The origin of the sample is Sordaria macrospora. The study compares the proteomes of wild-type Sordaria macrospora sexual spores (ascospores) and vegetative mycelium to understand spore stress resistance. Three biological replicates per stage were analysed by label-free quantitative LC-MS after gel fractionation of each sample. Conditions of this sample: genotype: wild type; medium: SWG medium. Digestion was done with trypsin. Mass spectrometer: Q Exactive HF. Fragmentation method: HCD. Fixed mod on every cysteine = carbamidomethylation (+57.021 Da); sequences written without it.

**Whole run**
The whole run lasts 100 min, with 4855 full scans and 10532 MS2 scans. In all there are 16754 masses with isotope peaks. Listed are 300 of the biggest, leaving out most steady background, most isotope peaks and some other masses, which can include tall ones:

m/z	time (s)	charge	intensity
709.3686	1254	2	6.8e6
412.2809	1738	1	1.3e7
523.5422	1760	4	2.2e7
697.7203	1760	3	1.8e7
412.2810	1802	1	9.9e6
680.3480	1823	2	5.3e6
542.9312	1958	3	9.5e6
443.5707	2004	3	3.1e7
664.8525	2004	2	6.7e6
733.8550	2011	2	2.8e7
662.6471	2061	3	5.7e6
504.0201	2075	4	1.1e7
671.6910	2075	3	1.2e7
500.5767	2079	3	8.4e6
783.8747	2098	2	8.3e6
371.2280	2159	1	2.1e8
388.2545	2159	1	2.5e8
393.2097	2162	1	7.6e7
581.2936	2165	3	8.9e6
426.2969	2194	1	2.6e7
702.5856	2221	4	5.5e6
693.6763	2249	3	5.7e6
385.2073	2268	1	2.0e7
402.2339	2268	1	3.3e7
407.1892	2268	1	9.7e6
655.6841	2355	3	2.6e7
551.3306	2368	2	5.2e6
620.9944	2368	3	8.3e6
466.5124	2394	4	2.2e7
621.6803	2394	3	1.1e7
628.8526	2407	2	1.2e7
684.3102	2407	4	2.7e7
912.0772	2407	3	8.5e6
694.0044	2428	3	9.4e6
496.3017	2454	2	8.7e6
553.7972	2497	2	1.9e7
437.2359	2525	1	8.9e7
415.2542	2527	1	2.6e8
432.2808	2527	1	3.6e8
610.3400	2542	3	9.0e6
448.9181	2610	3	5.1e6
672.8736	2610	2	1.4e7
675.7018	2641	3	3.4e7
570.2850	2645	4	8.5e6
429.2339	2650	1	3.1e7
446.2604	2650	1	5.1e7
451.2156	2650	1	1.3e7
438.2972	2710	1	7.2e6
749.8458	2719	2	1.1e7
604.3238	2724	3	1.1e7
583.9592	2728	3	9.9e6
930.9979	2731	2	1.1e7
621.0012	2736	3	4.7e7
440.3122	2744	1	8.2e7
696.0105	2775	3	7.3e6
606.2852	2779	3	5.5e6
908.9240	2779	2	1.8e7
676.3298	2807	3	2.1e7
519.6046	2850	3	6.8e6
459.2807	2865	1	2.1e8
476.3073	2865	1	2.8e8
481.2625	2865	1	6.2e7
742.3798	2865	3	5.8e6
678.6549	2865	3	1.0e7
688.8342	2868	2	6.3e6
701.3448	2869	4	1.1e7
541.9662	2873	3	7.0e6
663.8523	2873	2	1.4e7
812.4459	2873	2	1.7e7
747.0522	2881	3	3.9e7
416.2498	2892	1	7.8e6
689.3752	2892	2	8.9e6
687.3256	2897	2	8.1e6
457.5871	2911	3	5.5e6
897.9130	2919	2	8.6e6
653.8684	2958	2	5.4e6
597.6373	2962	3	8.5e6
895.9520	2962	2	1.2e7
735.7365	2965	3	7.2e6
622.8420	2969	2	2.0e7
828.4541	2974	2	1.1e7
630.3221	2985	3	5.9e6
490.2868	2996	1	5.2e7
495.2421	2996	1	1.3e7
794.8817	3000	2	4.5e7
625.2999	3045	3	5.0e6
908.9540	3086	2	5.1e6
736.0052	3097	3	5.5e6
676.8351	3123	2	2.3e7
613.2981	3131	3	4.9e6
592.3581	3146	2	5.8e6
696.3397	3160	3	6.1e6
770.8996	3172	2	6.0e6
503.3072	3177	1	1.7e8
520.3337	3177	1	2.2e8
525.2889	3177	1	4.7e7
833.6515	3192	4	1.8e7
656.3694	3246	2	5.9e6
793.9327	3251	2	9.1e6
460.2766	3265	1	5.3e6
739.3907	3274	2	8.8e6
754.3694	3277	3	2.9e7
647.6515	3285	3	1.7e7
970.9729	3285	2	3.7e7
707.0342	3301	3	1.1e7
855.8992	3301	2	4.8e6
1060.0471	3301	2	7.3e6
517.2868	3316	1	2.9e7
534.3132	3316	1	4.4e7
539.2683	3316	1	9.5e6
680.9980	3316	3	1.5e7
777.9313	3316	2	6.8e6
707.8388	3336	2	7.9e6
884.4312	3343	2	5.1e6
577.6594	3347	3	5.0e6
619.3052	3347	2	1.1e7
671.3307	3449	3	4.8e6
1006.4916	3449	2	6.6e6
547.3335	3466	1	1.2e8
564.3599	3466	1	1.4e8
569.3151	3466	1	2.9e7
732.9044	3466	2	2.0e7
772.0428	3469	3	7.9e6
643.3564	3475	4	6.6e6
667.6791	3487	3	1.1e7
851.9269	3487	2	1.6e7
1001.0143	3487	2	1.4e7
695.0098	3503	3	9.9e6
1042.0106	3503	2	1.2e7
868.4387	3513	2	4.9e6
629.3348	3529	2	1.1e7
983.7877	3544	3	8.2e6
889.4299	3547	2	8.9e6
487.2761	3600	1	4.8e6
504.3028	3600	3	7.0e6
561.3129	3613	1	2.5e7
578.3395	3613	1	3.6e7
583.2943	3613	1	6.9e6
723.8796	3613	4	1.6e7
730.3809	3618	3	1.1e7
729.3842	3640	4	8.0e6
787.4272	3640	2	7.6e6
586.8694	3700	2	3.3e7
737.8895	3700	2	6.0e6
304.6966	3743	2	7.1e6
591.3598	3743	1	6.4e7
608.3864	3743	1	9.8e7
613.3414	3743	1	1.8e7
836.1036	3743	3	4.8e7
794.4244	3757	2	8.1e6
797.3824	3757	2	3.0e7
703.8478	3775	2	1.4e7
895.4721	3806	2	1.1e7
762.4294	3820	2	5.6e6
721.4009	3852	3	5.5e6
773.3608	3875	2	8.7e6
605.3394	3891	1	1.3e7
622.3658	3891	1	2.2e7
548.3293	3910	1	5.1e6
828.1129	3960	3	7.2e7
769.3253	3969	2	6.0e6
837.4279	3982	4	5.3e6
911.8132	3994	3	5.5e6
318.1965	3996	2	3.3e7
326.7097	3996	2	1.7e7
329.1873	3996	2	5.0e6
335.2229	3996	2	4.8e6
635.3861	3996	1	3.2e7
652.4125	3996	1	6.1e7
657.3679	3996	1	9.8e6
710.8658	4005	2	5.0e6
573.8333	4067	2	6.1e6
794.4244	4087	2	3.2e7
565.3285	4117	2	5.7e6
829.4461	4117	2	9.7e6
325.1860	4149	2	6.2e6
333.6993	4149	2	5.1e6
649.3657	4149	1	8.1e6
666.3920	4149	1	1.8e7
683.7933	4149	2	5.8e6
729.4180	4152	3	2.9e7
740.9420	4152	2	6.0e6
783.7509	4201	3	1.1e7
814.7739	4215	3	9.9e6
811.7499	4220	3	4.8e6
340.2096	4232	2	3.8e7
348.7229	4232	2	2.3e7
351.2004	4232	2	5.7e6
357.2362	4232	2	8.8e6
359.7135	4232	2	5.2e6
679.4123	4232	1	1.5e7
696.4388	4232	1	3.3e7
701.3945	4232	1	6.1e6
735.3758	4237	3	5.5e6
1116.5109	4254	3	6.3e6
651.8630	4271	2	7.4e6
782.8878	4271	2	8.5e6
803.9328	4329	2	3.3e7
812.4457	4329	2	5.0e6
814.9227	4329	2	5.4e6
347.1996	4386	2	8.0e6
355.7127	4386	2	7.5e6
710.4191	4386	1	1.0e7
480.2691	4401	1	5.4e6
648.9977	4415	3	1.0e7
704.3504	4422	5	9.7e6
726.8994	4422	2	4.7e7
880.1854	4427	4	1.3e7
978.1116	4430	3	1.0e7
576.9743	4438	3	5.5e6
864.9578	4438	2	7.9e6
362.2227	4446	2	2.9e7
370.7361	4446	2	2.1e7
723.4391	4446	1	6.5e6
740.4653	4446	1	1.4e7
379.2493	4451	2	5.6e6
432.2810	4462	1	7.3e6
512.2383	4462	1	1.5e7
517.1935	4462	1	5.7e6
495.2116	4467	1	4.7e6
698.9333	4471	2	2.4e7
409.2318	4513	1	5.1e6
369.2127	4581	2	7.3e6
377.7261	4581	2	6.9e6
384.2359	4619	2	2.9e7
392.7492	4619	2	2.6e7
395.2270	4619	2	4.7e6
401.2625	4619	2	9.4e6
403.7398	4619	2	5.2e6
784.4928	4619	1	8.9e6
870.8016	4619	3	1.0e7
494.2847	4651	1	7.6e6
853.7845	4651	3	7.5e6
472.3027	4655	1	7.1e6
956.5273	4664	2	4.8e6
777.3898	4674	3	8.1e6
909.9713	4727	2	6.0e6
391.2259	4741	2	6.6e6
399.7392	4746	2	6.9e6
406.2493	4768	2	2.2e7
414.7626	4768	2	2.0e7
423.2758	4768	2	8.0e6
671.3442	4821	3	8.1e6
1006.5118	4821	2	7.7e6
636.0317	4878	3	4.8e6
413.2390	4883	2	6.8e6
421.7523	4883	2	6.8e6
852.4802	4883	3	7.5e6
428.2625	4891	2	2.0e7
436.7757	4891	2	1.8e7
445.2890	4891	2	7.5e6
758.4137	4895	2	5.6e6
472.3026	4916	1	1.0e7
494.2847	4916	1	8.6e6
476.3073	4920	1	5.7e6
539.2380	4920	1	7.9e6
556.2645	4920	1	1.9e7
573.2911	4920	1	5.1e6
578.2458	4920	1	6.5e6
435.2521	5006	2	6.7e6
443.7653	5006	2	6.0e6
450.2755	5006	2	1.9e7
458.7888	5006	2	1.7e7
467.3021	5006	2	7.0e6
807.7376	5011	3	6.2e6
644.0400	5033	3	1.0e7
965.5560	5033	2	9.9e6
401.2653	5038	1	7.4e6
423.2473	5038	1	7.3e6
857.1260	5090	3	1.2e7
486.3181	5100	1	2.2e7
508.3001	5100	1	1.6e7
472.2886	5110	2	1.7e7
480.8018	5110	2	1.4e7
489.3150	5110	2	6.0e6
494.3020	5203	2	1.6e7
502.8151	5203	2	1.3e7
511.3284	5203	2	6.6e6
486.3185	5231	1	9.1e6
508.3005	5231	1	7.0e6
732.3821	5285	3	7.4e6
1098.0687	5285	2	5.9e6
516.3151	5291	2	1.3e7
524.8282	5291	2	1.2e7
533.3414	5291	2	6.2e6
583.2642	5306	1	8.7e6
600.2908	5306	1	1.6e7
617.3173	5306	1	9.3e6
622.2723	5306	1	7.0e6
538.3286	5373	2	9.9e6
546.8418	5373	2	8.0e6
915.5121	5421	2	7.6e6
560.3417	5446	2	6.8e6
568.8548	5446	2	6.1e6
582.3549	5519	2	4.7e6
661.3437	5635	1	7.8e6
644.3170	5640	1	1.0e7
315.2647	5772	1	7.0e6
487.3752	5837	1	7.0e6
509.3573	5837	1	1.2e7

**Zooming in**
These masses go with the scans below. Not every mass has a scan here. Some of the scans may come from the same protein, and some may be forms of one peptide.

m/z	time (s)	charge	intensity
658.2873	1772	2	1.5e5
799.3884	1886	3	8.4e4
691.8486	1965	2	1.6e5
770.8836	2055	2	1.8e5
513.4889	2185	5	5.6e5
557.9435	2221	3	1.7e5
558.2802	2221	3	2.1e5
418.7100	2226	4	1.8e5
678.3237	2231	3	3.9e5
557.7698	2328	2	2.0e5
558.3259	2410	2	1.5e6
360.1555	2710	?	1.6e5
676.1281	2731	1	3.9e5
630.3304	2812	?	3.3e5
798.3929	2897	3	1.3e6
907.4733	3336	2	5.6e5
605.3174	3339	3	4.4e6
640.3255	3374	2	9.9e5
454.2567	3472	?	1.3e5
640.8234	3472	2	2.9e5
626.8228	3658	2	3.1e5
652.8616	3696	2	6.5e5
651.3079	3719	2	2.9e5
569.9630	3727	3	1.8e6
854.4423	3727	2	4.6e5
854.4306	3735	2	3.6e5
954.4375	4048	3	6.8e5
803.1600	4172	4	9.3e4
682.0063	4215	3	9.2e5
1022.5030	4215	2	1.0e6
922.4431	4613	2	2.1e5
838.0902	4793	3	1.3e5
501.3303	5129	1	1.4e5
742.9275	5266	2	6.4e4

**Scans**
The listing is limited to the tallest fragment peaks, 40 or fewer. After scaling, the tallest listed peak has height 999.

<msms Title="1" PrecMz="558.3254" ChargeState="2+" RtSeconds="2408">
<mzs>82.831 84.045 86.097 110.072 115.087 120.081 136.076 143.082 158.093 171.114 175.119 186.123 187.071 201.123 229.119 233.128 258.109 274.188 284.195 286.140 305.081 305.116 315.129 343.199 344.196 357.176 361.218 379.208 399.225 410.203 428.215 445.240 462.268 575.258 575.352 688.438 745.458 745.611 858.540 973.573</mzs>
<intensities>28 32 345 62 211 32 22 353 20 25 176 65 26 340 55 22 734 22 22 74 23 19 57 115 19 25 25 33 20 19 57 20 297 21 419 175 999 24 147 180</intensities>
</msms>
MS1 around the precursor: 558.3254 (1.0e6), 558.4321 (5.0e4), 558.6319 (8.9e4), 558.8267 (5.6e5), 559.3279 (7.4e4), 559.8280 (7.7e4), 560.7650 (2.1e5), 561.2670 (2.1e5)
Marked peaks:
86.097 imm L/I
115.087 a2
143.082 b2
158.093 y1-NH3
171.114 int IG
175.119 y1
187.071 int AD
201.123 int DI-CO
229.119 int DI
258.109 b3
274.188 y2
284.195 int IGL
286.140 int DIG
344.196 y3-NH3
357.176 int ADIG
361.218 y3
399.225 int DIGL
410.203 b5-H2O
428.215 b5
445.240 y4-NH3
462.268 y4
575.352 y5
688.438 y6
745.458 y7
858.540 y8
973.573 y9
Matches:
  AADIGLITSVR (99%)
From: Trehalose-6-phosphate phosphatase (SMACR_07606, A0A8S9A197)

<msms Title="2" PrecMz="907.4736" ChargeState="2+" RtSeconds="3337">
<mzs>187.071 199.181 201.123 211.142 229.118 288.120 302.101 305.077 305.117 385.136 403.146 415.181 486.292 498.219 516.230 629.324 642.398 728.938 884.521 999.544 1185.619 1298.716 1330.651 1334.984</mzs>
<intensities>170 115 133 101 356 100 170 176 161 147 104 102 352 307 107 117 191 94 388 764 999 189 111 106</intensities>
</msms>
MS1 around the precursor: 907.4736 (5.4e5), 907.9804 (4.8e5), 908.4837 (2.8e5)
Marked peaks:
187.071 int GE
201.123 a2
229.118 b2
288.120 int GET
302.101 int DGE
403.146 int DGET
415.181 b4
486.292 y4
498.219 b5-H2O
516.230 b5
629.324 b6
642.398 y5
884.521 y7
999.544 y8
1185.619 y9
1298.716 y10
Matches:
  IDGETLWDLERPLEK (99%)
From: threonine--tRNA ligase (SMACR_03505, A0A8S8ZFC1)

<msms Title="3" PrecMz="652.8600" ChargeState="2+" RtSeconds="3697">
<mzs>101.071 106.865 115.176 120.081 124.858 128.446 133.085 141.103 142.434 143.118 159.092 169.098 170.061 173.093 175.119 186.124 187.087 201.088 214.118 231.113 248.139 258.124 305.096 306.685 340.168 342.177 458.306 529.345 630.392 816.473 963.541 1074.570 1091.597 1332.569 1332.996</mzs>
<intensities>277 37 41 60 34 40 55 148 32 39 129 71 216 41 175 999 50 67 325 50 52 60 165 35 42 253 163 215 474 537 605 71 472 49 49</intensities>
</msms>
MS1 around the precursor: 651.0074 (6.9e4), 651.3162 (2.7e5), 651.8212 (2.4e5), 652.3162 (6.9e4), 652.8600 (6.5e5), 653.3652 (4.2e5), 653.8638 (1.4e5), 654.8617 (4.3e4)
Marked peaks:
101.071 imm Q
120.081 imm F
159.092 imm W
173.093 int TA
175.119 y1
186.124 a2
214.118 b2
342.177 b3
458.306 y4
529.345 y5
630.392 y6
816.473 y7
963.541 y8
1074.570 y9-NH3
1091.597 y9
Matches:
  NVQFWTAGLLR (99%)
From: Trehalose-6-phosphate phosphatase (SMACR_07606, A0A8S9A197)

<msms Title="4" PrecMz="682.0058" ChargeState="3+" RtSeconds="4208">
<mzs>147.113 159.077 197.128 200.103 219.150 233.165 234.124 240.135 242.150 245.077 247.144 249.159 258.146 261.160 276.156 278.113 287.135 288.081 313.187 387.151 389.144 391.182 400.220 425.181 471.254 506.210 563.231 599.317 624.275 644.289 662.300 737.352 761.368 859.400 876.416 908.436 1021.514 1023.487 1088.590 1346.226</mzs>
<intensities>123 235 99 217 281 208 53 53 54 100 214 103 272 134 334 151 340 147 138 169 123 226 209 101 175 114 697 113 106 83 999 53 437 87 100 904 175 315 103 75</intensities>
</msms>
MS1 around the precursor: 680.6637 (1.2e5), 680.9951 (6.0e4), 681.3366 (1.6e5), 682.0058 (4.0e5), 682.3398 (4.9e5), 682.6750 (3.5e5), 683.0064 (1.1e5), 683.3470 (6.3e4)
Marked peaks:
147.113 y1
159.077 b2
200.103 int AQ
219.150 int FV-CO
233.165 int FI-CO
242.150 int QL
245.077 int DE
247.144 int FV
258.146 y2-H2O
261.160 int FI
276.156 y2
278.113 int YN
287.135 b3
288.081 int GDD
313.187 int AQL
387.151 int VGDD
391.182 y3
400.220 b4
425.181 int YNF
471.254 b5
506.210 y4
563.231 y5
599.317 b6
644.289 y6-H2O
662.300 y6
761.368 y7
859.400 b8-NH3
876.416 b8
908.436 y8
1021.514 y9
1023.487 b9
Matches:
  SAQLAQYNFIFVVGDDEK (99%)
From: threonine--tRNA ligase (SMACR_03505, A0A8S8ZFC1)

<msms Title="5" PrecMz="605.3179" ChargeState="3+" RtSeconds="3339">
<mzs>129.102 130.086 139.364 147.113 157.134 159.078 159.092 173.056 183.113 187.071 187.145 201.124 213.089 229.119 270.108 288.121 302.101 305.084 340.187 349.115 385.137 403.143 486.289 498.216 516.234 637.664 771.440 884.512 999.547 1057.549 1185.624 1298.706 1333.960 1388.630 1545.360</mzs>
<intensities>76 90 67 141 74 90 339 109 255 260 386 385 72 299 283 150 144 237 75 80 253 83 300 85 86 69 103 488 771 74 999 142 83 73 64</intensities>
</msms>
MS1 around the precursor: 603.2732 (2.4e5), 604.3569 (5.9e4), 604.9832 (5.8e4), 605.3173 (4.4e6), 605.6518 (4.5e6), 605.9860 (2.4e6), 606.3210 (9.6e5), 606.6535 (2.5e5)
Same neutral mass as scan 2, in a different charge state and at about the same time. The peaks in common include scan 2's b2, b5, y4, y7, y8, y9 and y10.
Marked peaks:
129.102 y1-H2O
130.086 y1-NH3
147.113 y1
159.078 int GE-CO
159.092 imm W
173.056 int DG
187.071 int GE
201.124 a2
229.119 b2
270.108 int GET-H2O
288.121 int GET
340.187 int PLE
403.143 int DGET
486.289 y4
498.216 b5-H2O
516.234 b5
771.440 y6
884.512 y7
999.547 y8
1185.624 y9
1298.706 y10
Matches:
  IDGETLWDLERPLEK (99%)
From: threonine--tRNA ligase (SMACR_03505, A0A8S8ZFC1)

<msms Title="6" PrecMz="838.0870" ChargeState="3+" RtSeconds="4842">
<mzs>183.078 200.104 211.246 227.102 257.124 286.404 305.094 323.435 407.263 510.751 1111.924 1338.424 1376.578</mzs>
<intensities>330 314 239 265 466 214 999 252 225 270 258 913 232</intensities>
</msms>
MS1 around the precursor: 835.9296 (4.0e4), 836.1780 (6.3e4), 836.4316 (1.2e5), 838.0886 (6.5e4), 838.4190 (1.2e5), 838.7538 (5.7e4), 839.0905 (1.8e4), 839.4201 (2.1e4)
Marked peaks:
183.078 b2-NH3
200.104 b2
257.124 b3
407.263 y3
Matches:
  AQGLDDDFIRDNQDFIIEFLK (60%)
From: Uncharacterized protein (SMACR_05207, A0A8S8ZTU8), if the peptide is right

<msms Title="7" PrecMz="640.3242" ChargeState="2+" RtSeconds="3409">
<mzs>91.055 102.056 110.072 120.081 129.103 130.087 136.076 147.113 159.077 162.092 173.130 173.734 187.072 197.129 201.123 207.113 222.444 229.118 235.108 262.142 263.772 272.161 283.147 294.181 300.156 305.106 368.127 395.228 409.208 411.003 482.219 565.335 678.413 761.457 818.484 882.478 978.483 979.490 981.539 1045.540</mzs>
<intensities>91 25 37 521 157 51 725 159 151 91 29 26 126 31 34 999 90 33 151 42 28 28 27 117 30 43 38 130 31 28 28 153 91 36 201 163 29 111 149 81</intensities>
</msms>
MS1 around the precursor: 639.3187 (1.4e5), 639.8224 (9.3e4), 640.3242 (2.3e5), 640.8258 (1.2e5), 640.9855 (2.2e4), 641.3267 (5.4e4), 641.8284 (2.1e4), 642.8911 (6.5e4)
Marked peaks:
120.081 imm F
129.103 y1-H2O
130.087 y1-NH3
136.076 imm Y
147.113 y1
207.113 a2
235.108 b2
272.161 int GLT
294.181 y2
368.127 int YGM(+15.99)
395.228 y3
565.335 y5
678.413 y6
761.457 y7-CH4SO
882.478 y8
981.539 y9-CH4SO
1045.540 y9
Matches:
  SFYGM(+15.99)LGLTFK (99%)
From: threonine--tRNA ligase (SMACR_03505, A0A8S8ZFC1)

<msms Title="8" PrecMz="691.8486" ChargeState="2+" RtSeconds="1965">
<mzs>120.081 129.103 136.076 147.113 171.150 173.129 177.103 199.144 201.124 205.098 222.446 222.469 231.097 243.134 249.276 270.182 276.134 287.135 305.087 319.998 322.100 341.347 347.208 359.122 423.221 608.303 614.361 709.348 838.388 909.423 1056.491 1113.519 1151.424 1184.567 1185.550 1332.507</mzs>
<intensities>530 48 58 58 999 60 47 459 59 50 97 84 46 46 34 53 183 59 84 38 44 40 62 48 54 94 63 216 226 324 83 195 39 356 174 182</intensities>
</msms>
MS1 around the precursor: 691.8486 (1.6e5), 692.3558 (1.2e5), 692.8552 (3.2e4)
Marked peaks:
120.081 imm F
129.103 y1-H2O
147.113 y1
171.150 a2
177.103 int GF-CO
199.144 b2
205.098 int GF
231.097 int ET
270.182 b3
276.134 int QF
287.135 int TGQ
423.221 y3
608.303 y5
709.348 y6
838.388 y7
909.423 y8
1056.491 y9
1113.519 y10
1184.567 y11
Matches:
  VVAGFAETGQFEK (90%)
From: Clathrin heavy chain (SMACR_05963, A0A8S8ZQY1)

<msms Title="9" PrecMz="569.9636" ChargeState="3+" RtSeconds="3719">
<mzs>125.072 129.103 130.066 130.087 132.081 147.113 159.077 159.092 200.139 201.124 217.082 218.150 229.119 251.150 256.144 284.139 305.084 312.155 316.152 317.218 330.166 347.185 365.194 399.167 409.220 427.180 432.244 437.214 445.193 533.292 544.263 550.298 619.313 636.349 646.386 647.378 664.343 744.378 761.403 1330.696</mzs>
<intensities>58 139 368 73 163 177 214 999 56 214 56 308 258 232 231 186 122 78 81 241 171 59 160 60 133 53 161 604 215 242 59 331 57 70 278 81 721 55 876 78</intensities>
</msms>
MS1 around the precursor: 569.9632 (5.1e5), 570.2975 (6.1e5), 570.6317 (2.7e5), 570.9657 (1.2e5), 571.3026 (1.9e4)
Marked peaks:
129.103 y1-H2O
130.087 y1-NH3
147.113 y1
159.077 a2
159.092 imm W
200.139 y2-H2O
201.124 y2-NH3
217.082 int TD
218.150 y2
229.119 int DL
251.150 int IH
256.144 int PW-CO
284.139 int PW
312.155 int DLT-H2O
316.152 int TDV
317.218 y3
330.166 int DLT
365.194 int HIN
399.167 int PWD
409.220 a4
432.244 y4
437.214 b4
445.193 int DLTD
533.292 y5
550.298 b5
636.349 a6
664.343 b6
761.403 b7
Matches:
  DAIHINPWDLTDVAK (98%)
From: Trehalose-6-phosphate phosphatase (SMACR_07606, A0A8S9A197)

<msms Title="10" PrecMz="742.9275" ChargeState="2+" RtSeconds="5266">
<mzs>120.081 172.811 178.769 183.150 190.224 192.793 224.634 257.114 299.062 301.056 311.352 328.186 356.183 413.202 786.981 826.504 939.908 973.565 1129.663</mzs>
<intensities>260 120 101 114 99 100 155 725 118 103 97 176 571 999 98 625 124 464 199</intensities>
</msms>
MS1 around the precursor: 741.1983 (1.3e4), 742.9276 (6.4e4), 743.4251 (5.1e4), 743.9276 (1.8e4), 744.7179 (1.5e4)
Marked peaks:
120.081 imm F
257.114 b2
328.186 a3
356.183 b3
413.202 b4
826.504 y8
973.565 y9
1129.663 y11
Matches:
  (+27.99)-VEVGVFPIGIDAIK (40%)
From: Trehalose-6-phosphate phosphatase (SMACR_07606, A0A8S9A197), if the peptide is right

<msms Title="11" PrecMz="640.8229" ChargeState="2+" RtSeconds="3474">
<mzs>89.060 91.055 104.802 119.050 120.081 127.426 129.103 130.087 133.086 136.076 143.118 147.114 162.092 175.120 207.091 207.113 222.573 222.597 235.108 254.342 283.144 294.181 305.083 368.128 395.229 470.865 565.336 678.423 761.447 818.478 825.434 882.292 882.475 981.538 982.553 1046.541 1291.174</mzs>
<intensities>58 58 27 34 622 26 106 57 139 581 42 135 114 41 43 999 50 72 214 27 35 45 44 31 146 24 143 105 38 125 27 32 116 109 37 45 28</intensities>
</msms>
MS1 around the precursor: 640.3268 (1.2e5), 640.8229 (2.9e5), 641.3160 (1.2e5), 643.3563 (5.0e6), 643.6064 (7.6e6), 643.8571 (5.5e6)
Marked peaks:
120.081 imm F
129.103 y1-H2O
130.087 y1-NH3
136.076 imm Y
147.114 y1
207.113 a2
235.108 b2
294.181 y2
368.128 int YGM(+15.99)
395.229 y3
565.336 y5
678.423 y6
818.478 y8-CH4SO
882.475 y8
981.538 y9-CH4SO
Matches:
  SFYGM(+15.99)LGLTFK at M+1 (99%)
From: threonine--tRNA ligase (SMACR_03505, A0A8S8ZFC1)

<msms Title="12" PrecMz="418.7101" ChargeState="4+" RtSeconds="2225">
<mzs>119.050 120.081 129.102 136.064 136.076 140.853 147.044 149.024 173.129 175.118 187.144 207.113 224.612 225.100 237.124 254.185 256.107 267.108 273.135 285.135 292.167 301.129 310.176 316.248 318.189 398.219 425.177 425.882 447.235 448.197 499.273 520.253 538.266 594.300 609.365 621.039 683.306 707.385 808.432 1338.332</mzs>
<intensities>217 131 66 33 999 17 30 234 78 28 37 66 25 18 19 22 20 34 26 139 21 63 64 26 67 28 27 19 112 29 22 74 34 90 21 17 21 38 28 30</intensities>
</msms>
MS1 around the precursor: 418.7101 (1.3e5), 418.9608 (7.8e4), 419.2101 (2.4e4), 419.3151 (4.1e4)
Marked peaks:
120.081 imm F
129.102 y1-H2O
136.076 imm Y
207.113 a2
225.100 int HS
267.108 int EH
273.135 int HY-CO
285.135 int FH
292.167 y2-H2O
301.129 int HY
310.176 y2
398.219 int LFH
425.177 int AEHS
447.235 y3
448.197 int FHY
594.300 y4
683.306 b6-H2O
707.385 y5
808.432 y6
Matches:
  YAEHSLYTLFHYK (90%)
From: Trehalose-6-phosphate phosphatase (SMACR_07606, A0A8S9A197)

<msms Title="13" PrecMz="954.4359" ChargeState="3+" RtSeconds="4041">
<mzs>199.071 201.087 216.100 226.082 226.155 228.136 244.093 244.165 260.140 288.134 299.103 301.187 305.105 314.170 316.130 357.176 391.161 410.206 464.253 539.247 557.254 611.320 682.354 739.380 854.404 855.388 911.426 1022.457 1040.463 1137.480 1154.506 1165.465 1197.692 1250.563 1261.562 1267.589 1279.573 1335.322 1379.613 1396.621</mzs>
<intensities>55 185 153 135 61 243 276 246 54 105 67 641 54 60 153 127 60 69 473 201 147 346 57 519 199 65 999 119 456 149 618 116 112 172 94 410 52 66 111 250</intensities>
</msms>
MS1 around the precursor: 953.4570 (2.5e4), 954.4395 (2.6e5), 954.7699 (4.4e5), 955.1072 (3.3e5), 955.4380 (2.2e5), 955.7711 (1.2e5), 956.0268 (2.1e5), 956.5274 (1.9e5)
Marked peaks:
201.087 b2
226.082 int NE-H2O
226.155 y2-H2O
228.136 int LN
244.093 int NE
244.165 y2
260.140 int TW-CO
288.134 int TW
301.187 y3
314.170 b3
316.130 int WE
357.176 int LNE
391.161 int NEF
410.206 b4-H2O
464.253 y4
539.247 b5-H2O
557.254 b5
611.320 y5
682.354 y6
739.380 y7
854.404 y8
911.426 y9
1022.457 y10-H2O
1040.463 y10
1137.480 y11-NH3
1154.506 y11
1250.563 y12-NH3
1261.562 b13-H2O
1267.589 y12
1279.573 b13
1379.613 y13-NH3
1396.621 y13
Matches:
  EALNEFTASTGGTWELNEGDGAFYGPK (99%)
From: threonine--tRNA ligase (SMACR_03505, A0A8S8ZFC1)

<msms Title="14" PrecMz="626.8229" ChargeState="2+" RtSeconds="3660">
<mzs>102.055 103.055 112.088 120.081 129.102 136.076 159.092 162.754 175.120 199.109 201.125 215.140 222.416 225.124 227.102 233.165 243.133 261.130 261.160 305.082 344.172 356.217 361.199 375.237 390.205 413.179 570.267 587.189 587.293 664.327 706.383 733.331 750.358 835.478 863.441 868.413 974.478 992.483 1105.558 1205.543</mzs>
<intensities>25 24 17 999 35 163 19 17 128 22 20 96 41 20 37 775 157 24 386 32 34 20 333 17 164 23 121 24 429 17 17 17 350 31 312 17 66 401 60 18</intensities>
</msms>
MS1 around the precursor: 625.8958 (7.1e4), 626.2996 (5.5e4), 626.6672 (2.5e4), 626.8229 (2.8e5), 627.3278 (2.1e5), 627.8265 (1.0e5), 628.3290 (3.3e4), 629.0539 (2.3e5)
Marked peaks:
102.055 imm E
112.088 imm R-NH3
120.081 imm F
136.076 imm Y
159.092 imm W
175.120 y1
199.109 int PE-CO
215.140 int LE-CO
225.124 int LE-H2O
227.102 int PE
233.165 a2
243.133 int LE
261.160 b2
344.172 y2-NH3
356.217 int LEL
361.199 y2
390.205 b3
413.179 int PEW
570.267 y4-NH3
587.293 y4
733.331 y5-NH3
750.358 y5
863.441 y6
974.478 y7-H2O
992.483 y7
1105.558 y8
Matches:
  FLELYPEWR (99%)
From: Trehalose-6-phosphate phosphatase (SMACR_07606, A0A8S9A197)

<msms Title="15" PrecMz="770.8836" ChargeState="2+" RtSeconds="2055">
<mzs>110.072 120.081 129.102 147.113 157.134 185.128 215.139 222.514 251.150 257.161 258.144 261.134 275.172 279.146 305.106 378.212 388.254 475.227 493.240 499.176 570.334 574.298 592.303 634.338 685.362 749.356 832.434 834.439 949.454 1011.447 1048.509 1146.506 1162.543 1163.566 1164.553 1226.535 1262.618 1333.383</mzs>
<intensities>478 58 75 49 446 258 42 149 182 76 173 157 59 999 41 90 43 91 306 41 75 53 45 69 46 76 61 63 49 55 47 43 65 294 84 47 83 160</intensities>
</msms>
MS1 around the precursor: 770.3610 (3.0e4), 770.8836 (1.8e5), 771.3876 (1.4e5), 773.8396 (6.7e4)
Marked peaks:
110.072 imm H
129.102 y1-H2O
147.113 y1
215.139 int TL
251.150 a2
257.161 y2-H2O
258.144 y2-NH3
261.134 b2-H2O
275.172 y2
279.146 b2
378.212 b3
388.254 y3
475.227 y9++
493.240 b4
574.298 b5-H2O
592.303 b5
834.439 y8
949.454 y9
1048.509 y10
1146.506 y11-NH3
1163.566 y11
1262.618 y12
Matches:
  (+27.99)-IHVDVDSSGNTLQK (85%)
From: threonine--tRNA ligase (SMACR_03505, A0A8S8ZFC1)

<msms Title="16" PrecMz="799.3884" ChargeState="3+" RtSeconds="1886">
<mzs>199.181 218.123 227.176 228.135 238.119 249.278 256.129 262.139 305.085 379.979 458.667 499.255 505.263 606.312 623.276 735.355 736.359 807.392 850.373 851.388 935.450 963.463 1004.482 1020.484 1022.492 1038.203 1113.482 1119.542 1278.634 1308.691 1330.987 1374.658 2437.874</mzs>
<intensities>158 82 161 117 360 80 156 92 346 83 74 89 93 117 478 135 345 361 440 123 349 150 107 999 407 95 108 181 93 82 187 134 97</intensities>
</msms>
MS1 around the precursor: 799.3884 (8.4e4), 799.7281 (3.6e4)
Marked peaks:
228.135 b2
238.119 int PGT-H2O
256.129 int PGT
262.139 y2
505.263 y5
606.312 y6
623.276 b5
735.355 y7
736.359 b6
807.392 b7
850.373 y8
935.450 b8
963.463 y9
1004.482 b9-H2O
1020.484 y10
1022.492 b9
1119.542 b10
1374.658 y14
Matches:
  INEHEIAQSPGTVGLDETGSVDK (99%)
From: Trehalose-6-phosphate phosphatase (SMACR_07606, A0A8S9A197)

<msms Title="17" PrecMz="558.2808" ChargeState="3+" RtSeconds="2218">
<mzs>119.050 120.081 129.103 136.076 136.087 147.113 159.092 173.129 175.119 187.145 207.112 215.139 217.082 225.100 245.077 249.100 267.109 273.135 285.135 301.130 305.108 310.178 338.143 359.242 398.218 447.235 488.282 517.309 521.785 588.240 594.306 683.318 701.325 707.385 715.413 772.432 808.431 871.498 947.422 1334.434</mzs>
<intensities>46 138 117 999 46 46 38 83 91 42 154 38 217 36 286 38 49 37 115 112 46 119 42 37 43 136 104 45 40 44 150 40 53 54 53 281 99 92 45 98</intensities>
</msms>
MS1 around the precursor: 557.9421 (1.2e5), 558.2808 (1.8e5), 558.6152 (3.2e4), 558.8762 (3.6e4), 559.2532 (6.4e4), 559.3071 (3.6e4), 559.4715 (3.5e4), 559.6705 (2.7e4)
Marked peaks:
120.081 imm F
129.103 y1-H2O
136.076 imm Y
147.113 y1
187.145 int TL-CO
207.112 a2
215.139 int TL
225.100 int HS
249.100 int EH-H2O
267.109 int EH
273.135 int HY-CO
285.135 int FH
301.130 int HY
310.178 y2
338.143 int AEH
398.218 int LFH
447.235 y3
588.240 b5
594.306 y4
683.318 b6-H2O
701.325 b6
707.385 y5
808.431 y6
947.422 b8-H2O
Matches:
  YAEHSLYTLFHYK at M+1 (99%)
From: Trehalose-6-phosphate phosphatase (SMACR_07606, A0A8S9A197)

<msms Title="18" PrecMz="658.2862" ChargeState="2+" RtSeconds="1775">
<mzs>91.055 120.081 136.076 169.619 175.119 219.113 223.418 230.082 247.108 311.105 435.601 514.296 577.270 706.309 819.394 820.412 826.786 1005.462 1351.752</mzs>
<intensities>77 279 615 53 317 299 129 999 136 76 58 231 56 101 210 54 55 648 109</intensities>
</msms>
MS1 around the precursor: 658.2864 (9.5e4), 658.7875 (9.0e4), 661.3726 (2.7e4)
Marked peaks:
136.076 imm Y
175.119 y1
247.108 b2-CH4SO
311.105 b2
577.270 y4
706.309 y5
819.394 y6
1005.462 y8
Matches:
  YM(+15.99)GEIETWDR (99%)
From: threonine--tRNA ligase (SMACR_03505, A0A8S8ZFC1)

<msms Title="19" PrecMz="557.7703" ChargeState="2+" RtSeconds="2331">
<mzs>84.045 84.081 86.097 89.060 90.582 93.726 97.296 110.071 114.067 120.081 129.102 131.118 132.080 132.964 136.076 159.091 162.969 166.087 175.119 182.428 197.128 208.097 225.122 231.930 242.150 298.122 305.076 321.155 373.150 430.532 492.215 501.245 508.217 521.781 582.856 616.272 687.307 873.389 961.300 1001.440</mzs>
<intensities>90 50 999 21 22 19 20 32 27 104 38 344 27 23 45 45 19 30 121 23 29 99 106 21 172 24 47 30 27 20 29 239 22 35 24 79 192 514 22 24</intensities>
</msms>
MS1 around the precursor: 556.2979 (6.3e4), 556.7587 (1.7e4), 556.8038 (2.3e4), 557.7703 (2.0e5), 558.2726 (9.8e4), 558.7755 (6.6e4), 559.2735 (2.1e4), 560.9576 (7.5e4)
Marked peaks:
84.045 imm Q-NH3
86.097 imm L/I
136.076 imm Y
159.091 imm W
175.119 y1
225.122 b2-NH3
242.150 b2
321.155 y2-NH3
373.150 int WAD
501.245 y3
616.272 y4
687.307 y5
873.389 y6
1001.440 y7
Matches:
  IQWADYYR (99%)
From: Trehalose-6-phosphate phosphatase (SMACR_07606, A0A8S9A197)

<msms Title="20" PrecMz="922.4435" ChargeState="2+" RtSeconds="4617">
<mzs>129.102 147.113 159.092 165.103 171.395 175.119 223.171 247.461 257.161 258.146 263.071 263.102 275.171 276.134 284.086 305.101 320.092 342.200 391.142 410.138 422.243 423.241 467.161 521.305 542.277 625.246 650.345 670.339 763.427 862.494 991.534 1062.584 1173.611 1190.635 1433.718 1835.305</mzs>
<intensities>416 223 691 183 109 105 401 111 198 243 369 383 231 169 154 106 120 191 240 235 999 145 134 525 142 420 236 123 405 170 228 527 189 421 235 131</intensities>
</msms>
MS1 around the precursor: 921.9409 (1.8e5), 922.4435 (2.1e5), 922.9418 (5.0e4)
Marked peaks:
129.102 y1-H2O
147.113 y1
159.092 imm W
257.161 y2-H2O
258.146 y2-NH3
263.071 int DM(+15.99)
263.102 b2
275.171 y2
276.134 int FQ
320.092 int DM(+15.99)G
342.200 int EVL
391.142 int M(+15.99)GW
410.138 b3
422.243 y3
423.241 y7-NH3++
467.161 b4
521.305 y4
650.345 y5
763.427 y6
862.494 y7
991.534 y8
1062.584 y9
1173.611 y10-NH3
1190.635 y10
1433.718 y12
Matches:
  FDM(+15.99)GWQAEVLEVFQK at M+1 (99%)
From: Trehalose-6-phosphate phosphatase (SMACR_07606, A0A8S9A197)

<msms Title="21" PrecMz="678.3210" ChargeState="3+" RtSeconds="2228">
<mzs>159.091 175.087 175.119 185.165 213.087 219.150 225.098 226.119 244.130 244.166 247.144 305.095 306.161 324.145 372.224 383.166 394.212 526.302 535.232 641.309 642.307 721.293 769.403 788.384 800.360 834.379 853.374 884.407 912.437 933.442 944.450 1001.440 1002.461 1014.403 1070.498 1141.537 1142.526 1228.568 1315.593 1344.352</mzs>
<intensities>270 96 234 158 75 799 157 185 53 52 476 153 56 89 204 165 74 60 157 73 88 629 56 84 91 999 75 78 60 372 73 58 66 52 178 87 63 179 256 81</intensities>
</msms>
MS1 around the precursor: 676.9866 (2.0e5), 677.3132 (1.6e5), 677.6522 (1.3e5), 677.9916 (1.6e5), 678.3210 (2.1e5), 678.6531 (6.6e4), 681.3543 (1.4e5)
Marked peaks:
159.091 imm W
175.119 y1
219.150 a2
225.098 int HS
247.144 b2
324.145 int WH
383.166 int HSSA
394.212 b3
535.232 y4
721.293 y6
834.379 y7
884.407 y15-H2O++
933.442 y8
944.450 b8-H2O
1070.498 y9
1141.537 y10
1228.568 y11
1315.593 y12
Matches:
  FVFWHSSAHVLGEACER at M+1 (99%)
From: threonine--tRNA ligase (SMACR_03505, A0A8S8ZFC1)

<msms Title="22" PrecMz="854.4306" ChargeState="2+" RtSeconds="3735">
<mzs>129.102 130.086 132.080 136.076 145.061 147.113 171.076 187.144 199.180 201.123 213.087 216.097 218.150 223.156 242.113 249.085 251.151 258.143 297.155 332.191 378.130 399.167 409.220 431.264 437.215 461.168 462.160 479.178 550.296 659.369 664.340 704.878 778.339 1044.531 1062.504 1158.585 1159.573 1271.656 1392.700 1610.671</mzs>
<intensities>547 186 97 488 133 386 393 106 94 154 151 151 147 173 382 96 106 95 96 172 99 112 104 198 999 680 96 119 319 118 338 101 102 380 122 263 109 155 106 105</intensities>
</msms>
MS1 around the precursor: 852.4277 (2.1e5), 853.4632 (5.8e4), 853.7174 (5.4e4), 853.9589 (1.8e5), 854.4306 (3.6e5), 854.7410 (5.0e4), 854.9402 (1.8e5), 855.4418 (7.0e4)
Same neutral mass as scan 9, in a different charge state and at about the same time. The peaks in common include scan 9's b4, b5, b6, y1 and y2.
Marked peaks:
129.102 y1-H2O
130.086 y1-NH3
147.113 y1
201.123 y2-NH3
218.150 y2
223.156 int IH-CO
251.151 int IH
399.167 int PWD
409.220 a4
437.215 b4
550.296 b5
664.340 b6
704.878 y12++
1044.531 y9
1062.504 b9
1158.585 y10
1271.656 y11
Matches:
  DAIHINPWDLTDVAK (90%)
From: Trehalose-6-phosphate phosphatase (SMACR_07606, A0A8S9A197)

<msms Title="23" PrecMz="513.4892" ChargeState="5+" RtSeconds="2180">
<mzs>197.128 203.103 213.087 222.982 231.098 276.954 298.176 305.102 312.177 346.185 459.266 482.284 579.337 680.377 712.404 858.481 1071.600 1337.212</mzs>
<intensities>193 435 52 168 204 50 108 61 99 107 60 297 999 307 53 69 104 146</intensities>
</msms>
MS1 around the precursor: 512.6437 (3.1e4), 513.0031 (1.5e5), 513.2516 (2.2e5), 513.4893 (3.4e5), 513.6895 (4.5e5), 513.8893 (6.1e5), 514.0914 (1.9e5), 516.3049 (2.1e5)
Marked peaks:
197.128 int VP
203.103 a2
213.087 b2-H2O
231.098 b2
298.176 int SLP
312.177 y2
482.284 y4
579.337 y5
1071.600 y10-H2O
Matches:
  TESSLPGHLRPSVINVPVTPGIHR (60%)
From: Trehalose-6-phosphate phosphatase (SMACR_07606, A0A8S9A197), if the peptide is right

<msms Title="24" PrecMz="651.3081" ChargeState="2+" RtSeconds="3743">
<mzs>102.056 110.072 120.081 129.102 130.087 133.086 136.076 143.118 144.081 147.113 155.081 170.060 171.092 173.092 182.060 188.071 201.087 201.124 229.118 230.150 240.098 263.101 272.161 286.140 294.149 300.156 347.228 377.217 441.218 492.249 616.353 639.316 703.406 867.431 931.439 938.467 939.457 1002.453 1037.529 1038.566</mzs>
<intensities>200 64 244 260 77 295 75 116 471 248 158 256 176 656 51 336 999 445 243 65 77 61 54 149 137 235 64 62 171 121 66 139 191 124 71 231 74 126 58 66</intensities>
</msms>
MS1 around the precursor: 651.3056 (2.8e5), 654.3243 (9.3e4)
Marked peaks:
102.056 imm E
120.081 imm F
129.102 y1-H2O
130.087 y1-NH3
147.113 y1
173.092 a2
201.087 b2
230.150 y2-CH4SO
272.161 a3
286.140 int VAD
294.149 y2
300.156 b3
377.217 y3-CH4SO
441.218 y3
492.249 y4-CH4SO
639.316 y5-CH4SO
867.431 y7-CH4SO
938.467 y8-CH4SO
1002.453 y8
1037.529 y9-CH4SO
Matches:
  AEVADLFDFM(+15.99)K (99%)
From: threonine--tRNA ligase (SMACR_03505, A0A8S8ZFC1)

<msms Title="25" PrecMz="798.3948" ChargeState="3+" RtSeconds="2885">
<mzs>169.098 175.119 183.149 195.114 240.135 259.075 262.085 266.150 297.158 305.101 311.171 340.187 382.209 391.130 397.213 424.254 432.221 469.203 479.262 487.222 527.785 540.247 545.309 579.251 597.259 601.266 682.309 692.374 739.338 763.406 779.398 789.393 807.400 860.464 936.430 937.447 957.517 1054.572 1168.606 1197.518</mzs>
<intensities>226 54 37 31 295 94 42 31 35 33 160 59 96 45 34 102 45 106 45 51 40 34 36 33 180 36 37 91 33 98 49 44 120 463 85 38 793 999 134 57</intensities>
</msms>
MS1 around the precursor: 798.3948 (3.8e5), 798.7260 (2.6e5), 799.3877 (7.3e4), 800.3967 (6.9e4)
Marked peaks:
169.098 int AP
175.119 y1
195.114 int PP
240.135 b3
262.085 int M(+15.99)N
266.150 int PPA
297.158 int PAAG
311.171 b4
340.187 int PLE
382.209 b5
391.130 int EM(+15.99)N
432.221 y3
469.203 int PAAGGD
479.262 y8++
487.222 int PLEM(+15.99)
527.785 y9++
545.309 y4
601.266 int PLEM(+15.99)N
692.374 y5
739.338 b10
763.406 y6
779.398 y13++
860.464 y7
957.517 y8
1054.572 y9
1168.606 y10
Matches:
  AAPAAGGDAGPLEM(+15.99)NPPPAFIQER (98%)
From: threonine--tRNA ligase (SMACR_03505, A0A8S8ZFC1)

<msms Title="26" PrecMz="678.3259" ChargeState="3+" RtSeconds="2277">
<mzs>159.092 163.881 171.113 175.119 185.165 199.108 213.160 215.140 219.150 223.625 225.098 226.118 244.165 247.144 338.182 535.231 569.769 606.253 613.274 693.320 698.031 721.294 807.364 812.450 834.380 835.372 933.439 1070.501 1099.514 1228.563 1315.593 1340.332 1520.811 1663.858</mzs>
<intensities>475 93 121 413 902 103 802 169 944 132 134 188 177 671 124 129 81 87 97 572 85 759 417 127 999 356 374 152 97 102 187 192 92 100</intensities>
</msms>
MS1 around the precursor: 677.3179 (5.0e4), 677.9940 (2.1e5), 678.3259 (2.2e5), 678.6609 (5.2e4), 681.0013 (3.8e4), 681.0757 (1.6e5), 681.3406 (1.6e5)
Marked peaks:
159.092 imm W
171.113 int LG
175.119 y1
185.165 int VL-CO
213.160 int VL
219.150 a2
225.098 int HS
247.144 b2
535.231 y4
721.294 y6
834.380 y7
933.439 y8
1070.501 y9
1099.514 b9
1228.563 y11
1315.593 y12
Matches:
  FVFWHSSAHVLGEACER at M+1 (99%)
From: threonine--tRNA ligase (SMACR_03505, A0A8S8ZFC1)

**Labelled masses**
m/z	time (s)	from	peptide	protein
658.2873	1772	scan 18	YM(+15.99)GEIETWDR	threonine--tRNA ligase (A0A8S8ZFC1)
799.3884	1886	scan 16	INEHEIAQSPGTVGLDETGSVDK	Trehalose-6-phosphate phosphatase (A0A8S9A197)
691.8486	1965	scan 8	VVAGFAETGQFEK	Clathrin heavy chain (A0A8S8ZQY1)
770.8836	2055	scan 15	(+27.99)-IHVDVDSSGNTLQK	threonine--tRNA ligase (A0A8S8ZFC1)
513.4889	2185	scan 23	TESSLPGHLRPSVINVPVTPGIHR (uncertain)	Trehalose-6-phosphate phosphatase (A0A8S9A197), if the peptide is right
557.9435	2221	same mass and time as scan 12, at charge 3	YAEHSLYTLFHYK	Trehalose-6-phosphate phosphatase (A0A8S9A197)
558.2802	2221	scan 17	YAEHSLYTLFHYK at M+1	Trehalose-6-phosphate phosphatase (A0A8S9A197)
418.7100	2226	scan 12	YAEHSLYTLFHYK	Trehalose-6-phosphate phosphatase (A0A8S9A197)
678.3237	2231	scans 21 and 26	FVFWHSSAHVLGEACER at M+1	threonine--tRNA ligase (A0A8S8ZFC1)
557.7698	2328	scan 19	IQWADYYR	Trehalose-6-phosphate phosphatase (A0A8S9A197)
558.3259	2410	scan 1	AADIGLITSVR	Trehalose-6-phosphate phosphatase (A0A8S9A197)
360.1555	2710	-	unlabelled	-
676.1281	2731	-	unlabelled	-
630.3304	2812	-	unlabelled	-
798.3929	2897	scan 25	AAPAAGGDAGPLEM(+15.99)NPPPAFIQER	threonine--tRNA ligase (A0A8S8ZFC1)
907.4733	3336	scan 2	IDGETLWDLERPLEK	threonine--tRNA ligase (A0A8S8ZFC1)
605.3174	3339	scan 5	IDGETLWDLERPLEK	threonine--tRNA ligase (A0A8S8ZFC1)
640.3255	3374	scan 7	SFYGM(+15.99)LGLTFK	threonine--tRNA ligase (A0A8S8ZFC1)
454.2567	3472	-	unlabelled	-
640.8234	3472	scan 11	SFYGM(+15.99)LGLTFK at M+1	threonine--tRNA ligase (A0A8S8ZFC1)
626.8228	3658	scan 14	FLELYPEWR	Trehalose-6-phosphate phosphatase (A0A8S9A197)
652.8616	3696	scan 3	NVQFWTAGLLR	Trehalose-6-phosphate phosphatase (A0A8S9A197)
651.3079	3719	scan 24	AEVADLFDFM(+15.99)K	threonine--tRNA ligase (A0A8S8ZFC1)
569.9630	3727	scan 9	DAIHINPWDLTDVAK	Trehalose-6-phosphate phosphatase (A0A8S9A197)
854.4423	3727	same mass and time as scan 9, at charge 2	DAIHINPWDLTDVAK	Trehalose-6-phosphate phosphatase (A0A8S9A197)
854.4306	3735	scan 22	DAIHINPWDLTDVAK	Trehalose-6-phosphate phosphatase (A0A8S9A197)
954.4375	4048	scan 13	EALNEFTASTGGTWELNEGDGAFYGPK	threonine--tRNA ligase (A0A8S8ZFC1)
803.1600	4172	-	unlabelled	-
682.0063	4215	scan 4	SAQLAQYNFIFVVGDDEK	threonine--tRNA ligase (A0A8S8ZFC1)
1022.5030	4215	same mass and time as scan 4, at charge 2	SAQLAQYNFIFVVGDDEK	threonine--tRNA ligase (A0A8S8ZFC1)
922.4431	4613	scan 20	FDM(+15.99)GWQAEVLEVFQK at M+1	Trehalose-6-phosphate phosphatase (A0A8S9A197)
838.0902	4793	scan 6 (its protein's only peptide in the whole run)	AQGLDDDFIRDNQDFIIEFLK (uncertain)	Uncharacterized protein (A0A8S8ZTU8), if the peptide is right (rests on one peptide)
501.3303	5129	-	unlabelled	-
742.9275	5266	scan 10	(+27.99)-VEVGVFPIGIDAIK (only a guess)	Trehalose-6-phosphate phosphatase (A0A8S9A197), if the peptide is right

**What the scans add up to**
- Scans 1, 3, 9, 12, 14, 16, 17, 19, 20 and 22: 8 peptides of Trehalose-6-phosphate phosphatase (SMACR_07606, A0A8S9A197). These scans cover residues 84-106, 314-326, 338-345, 517-525, 591-601, 636-650, 678-688 and 808-822 of its 1028 residues. Scans 10 and 23 may belong here too.
- Scans 2, 4, 5, 7, 11, 13, 15, 18, 21, 24, 25 and 26: 9 peptides of threonine--tRNA ligase (SMACR_03505, A0A8S8ZFC1). These scans cover residues 33-56, 118-132, 148-164, 473-494, 504-513, 520-546, 692-705 and 709-726 of its 792 residues.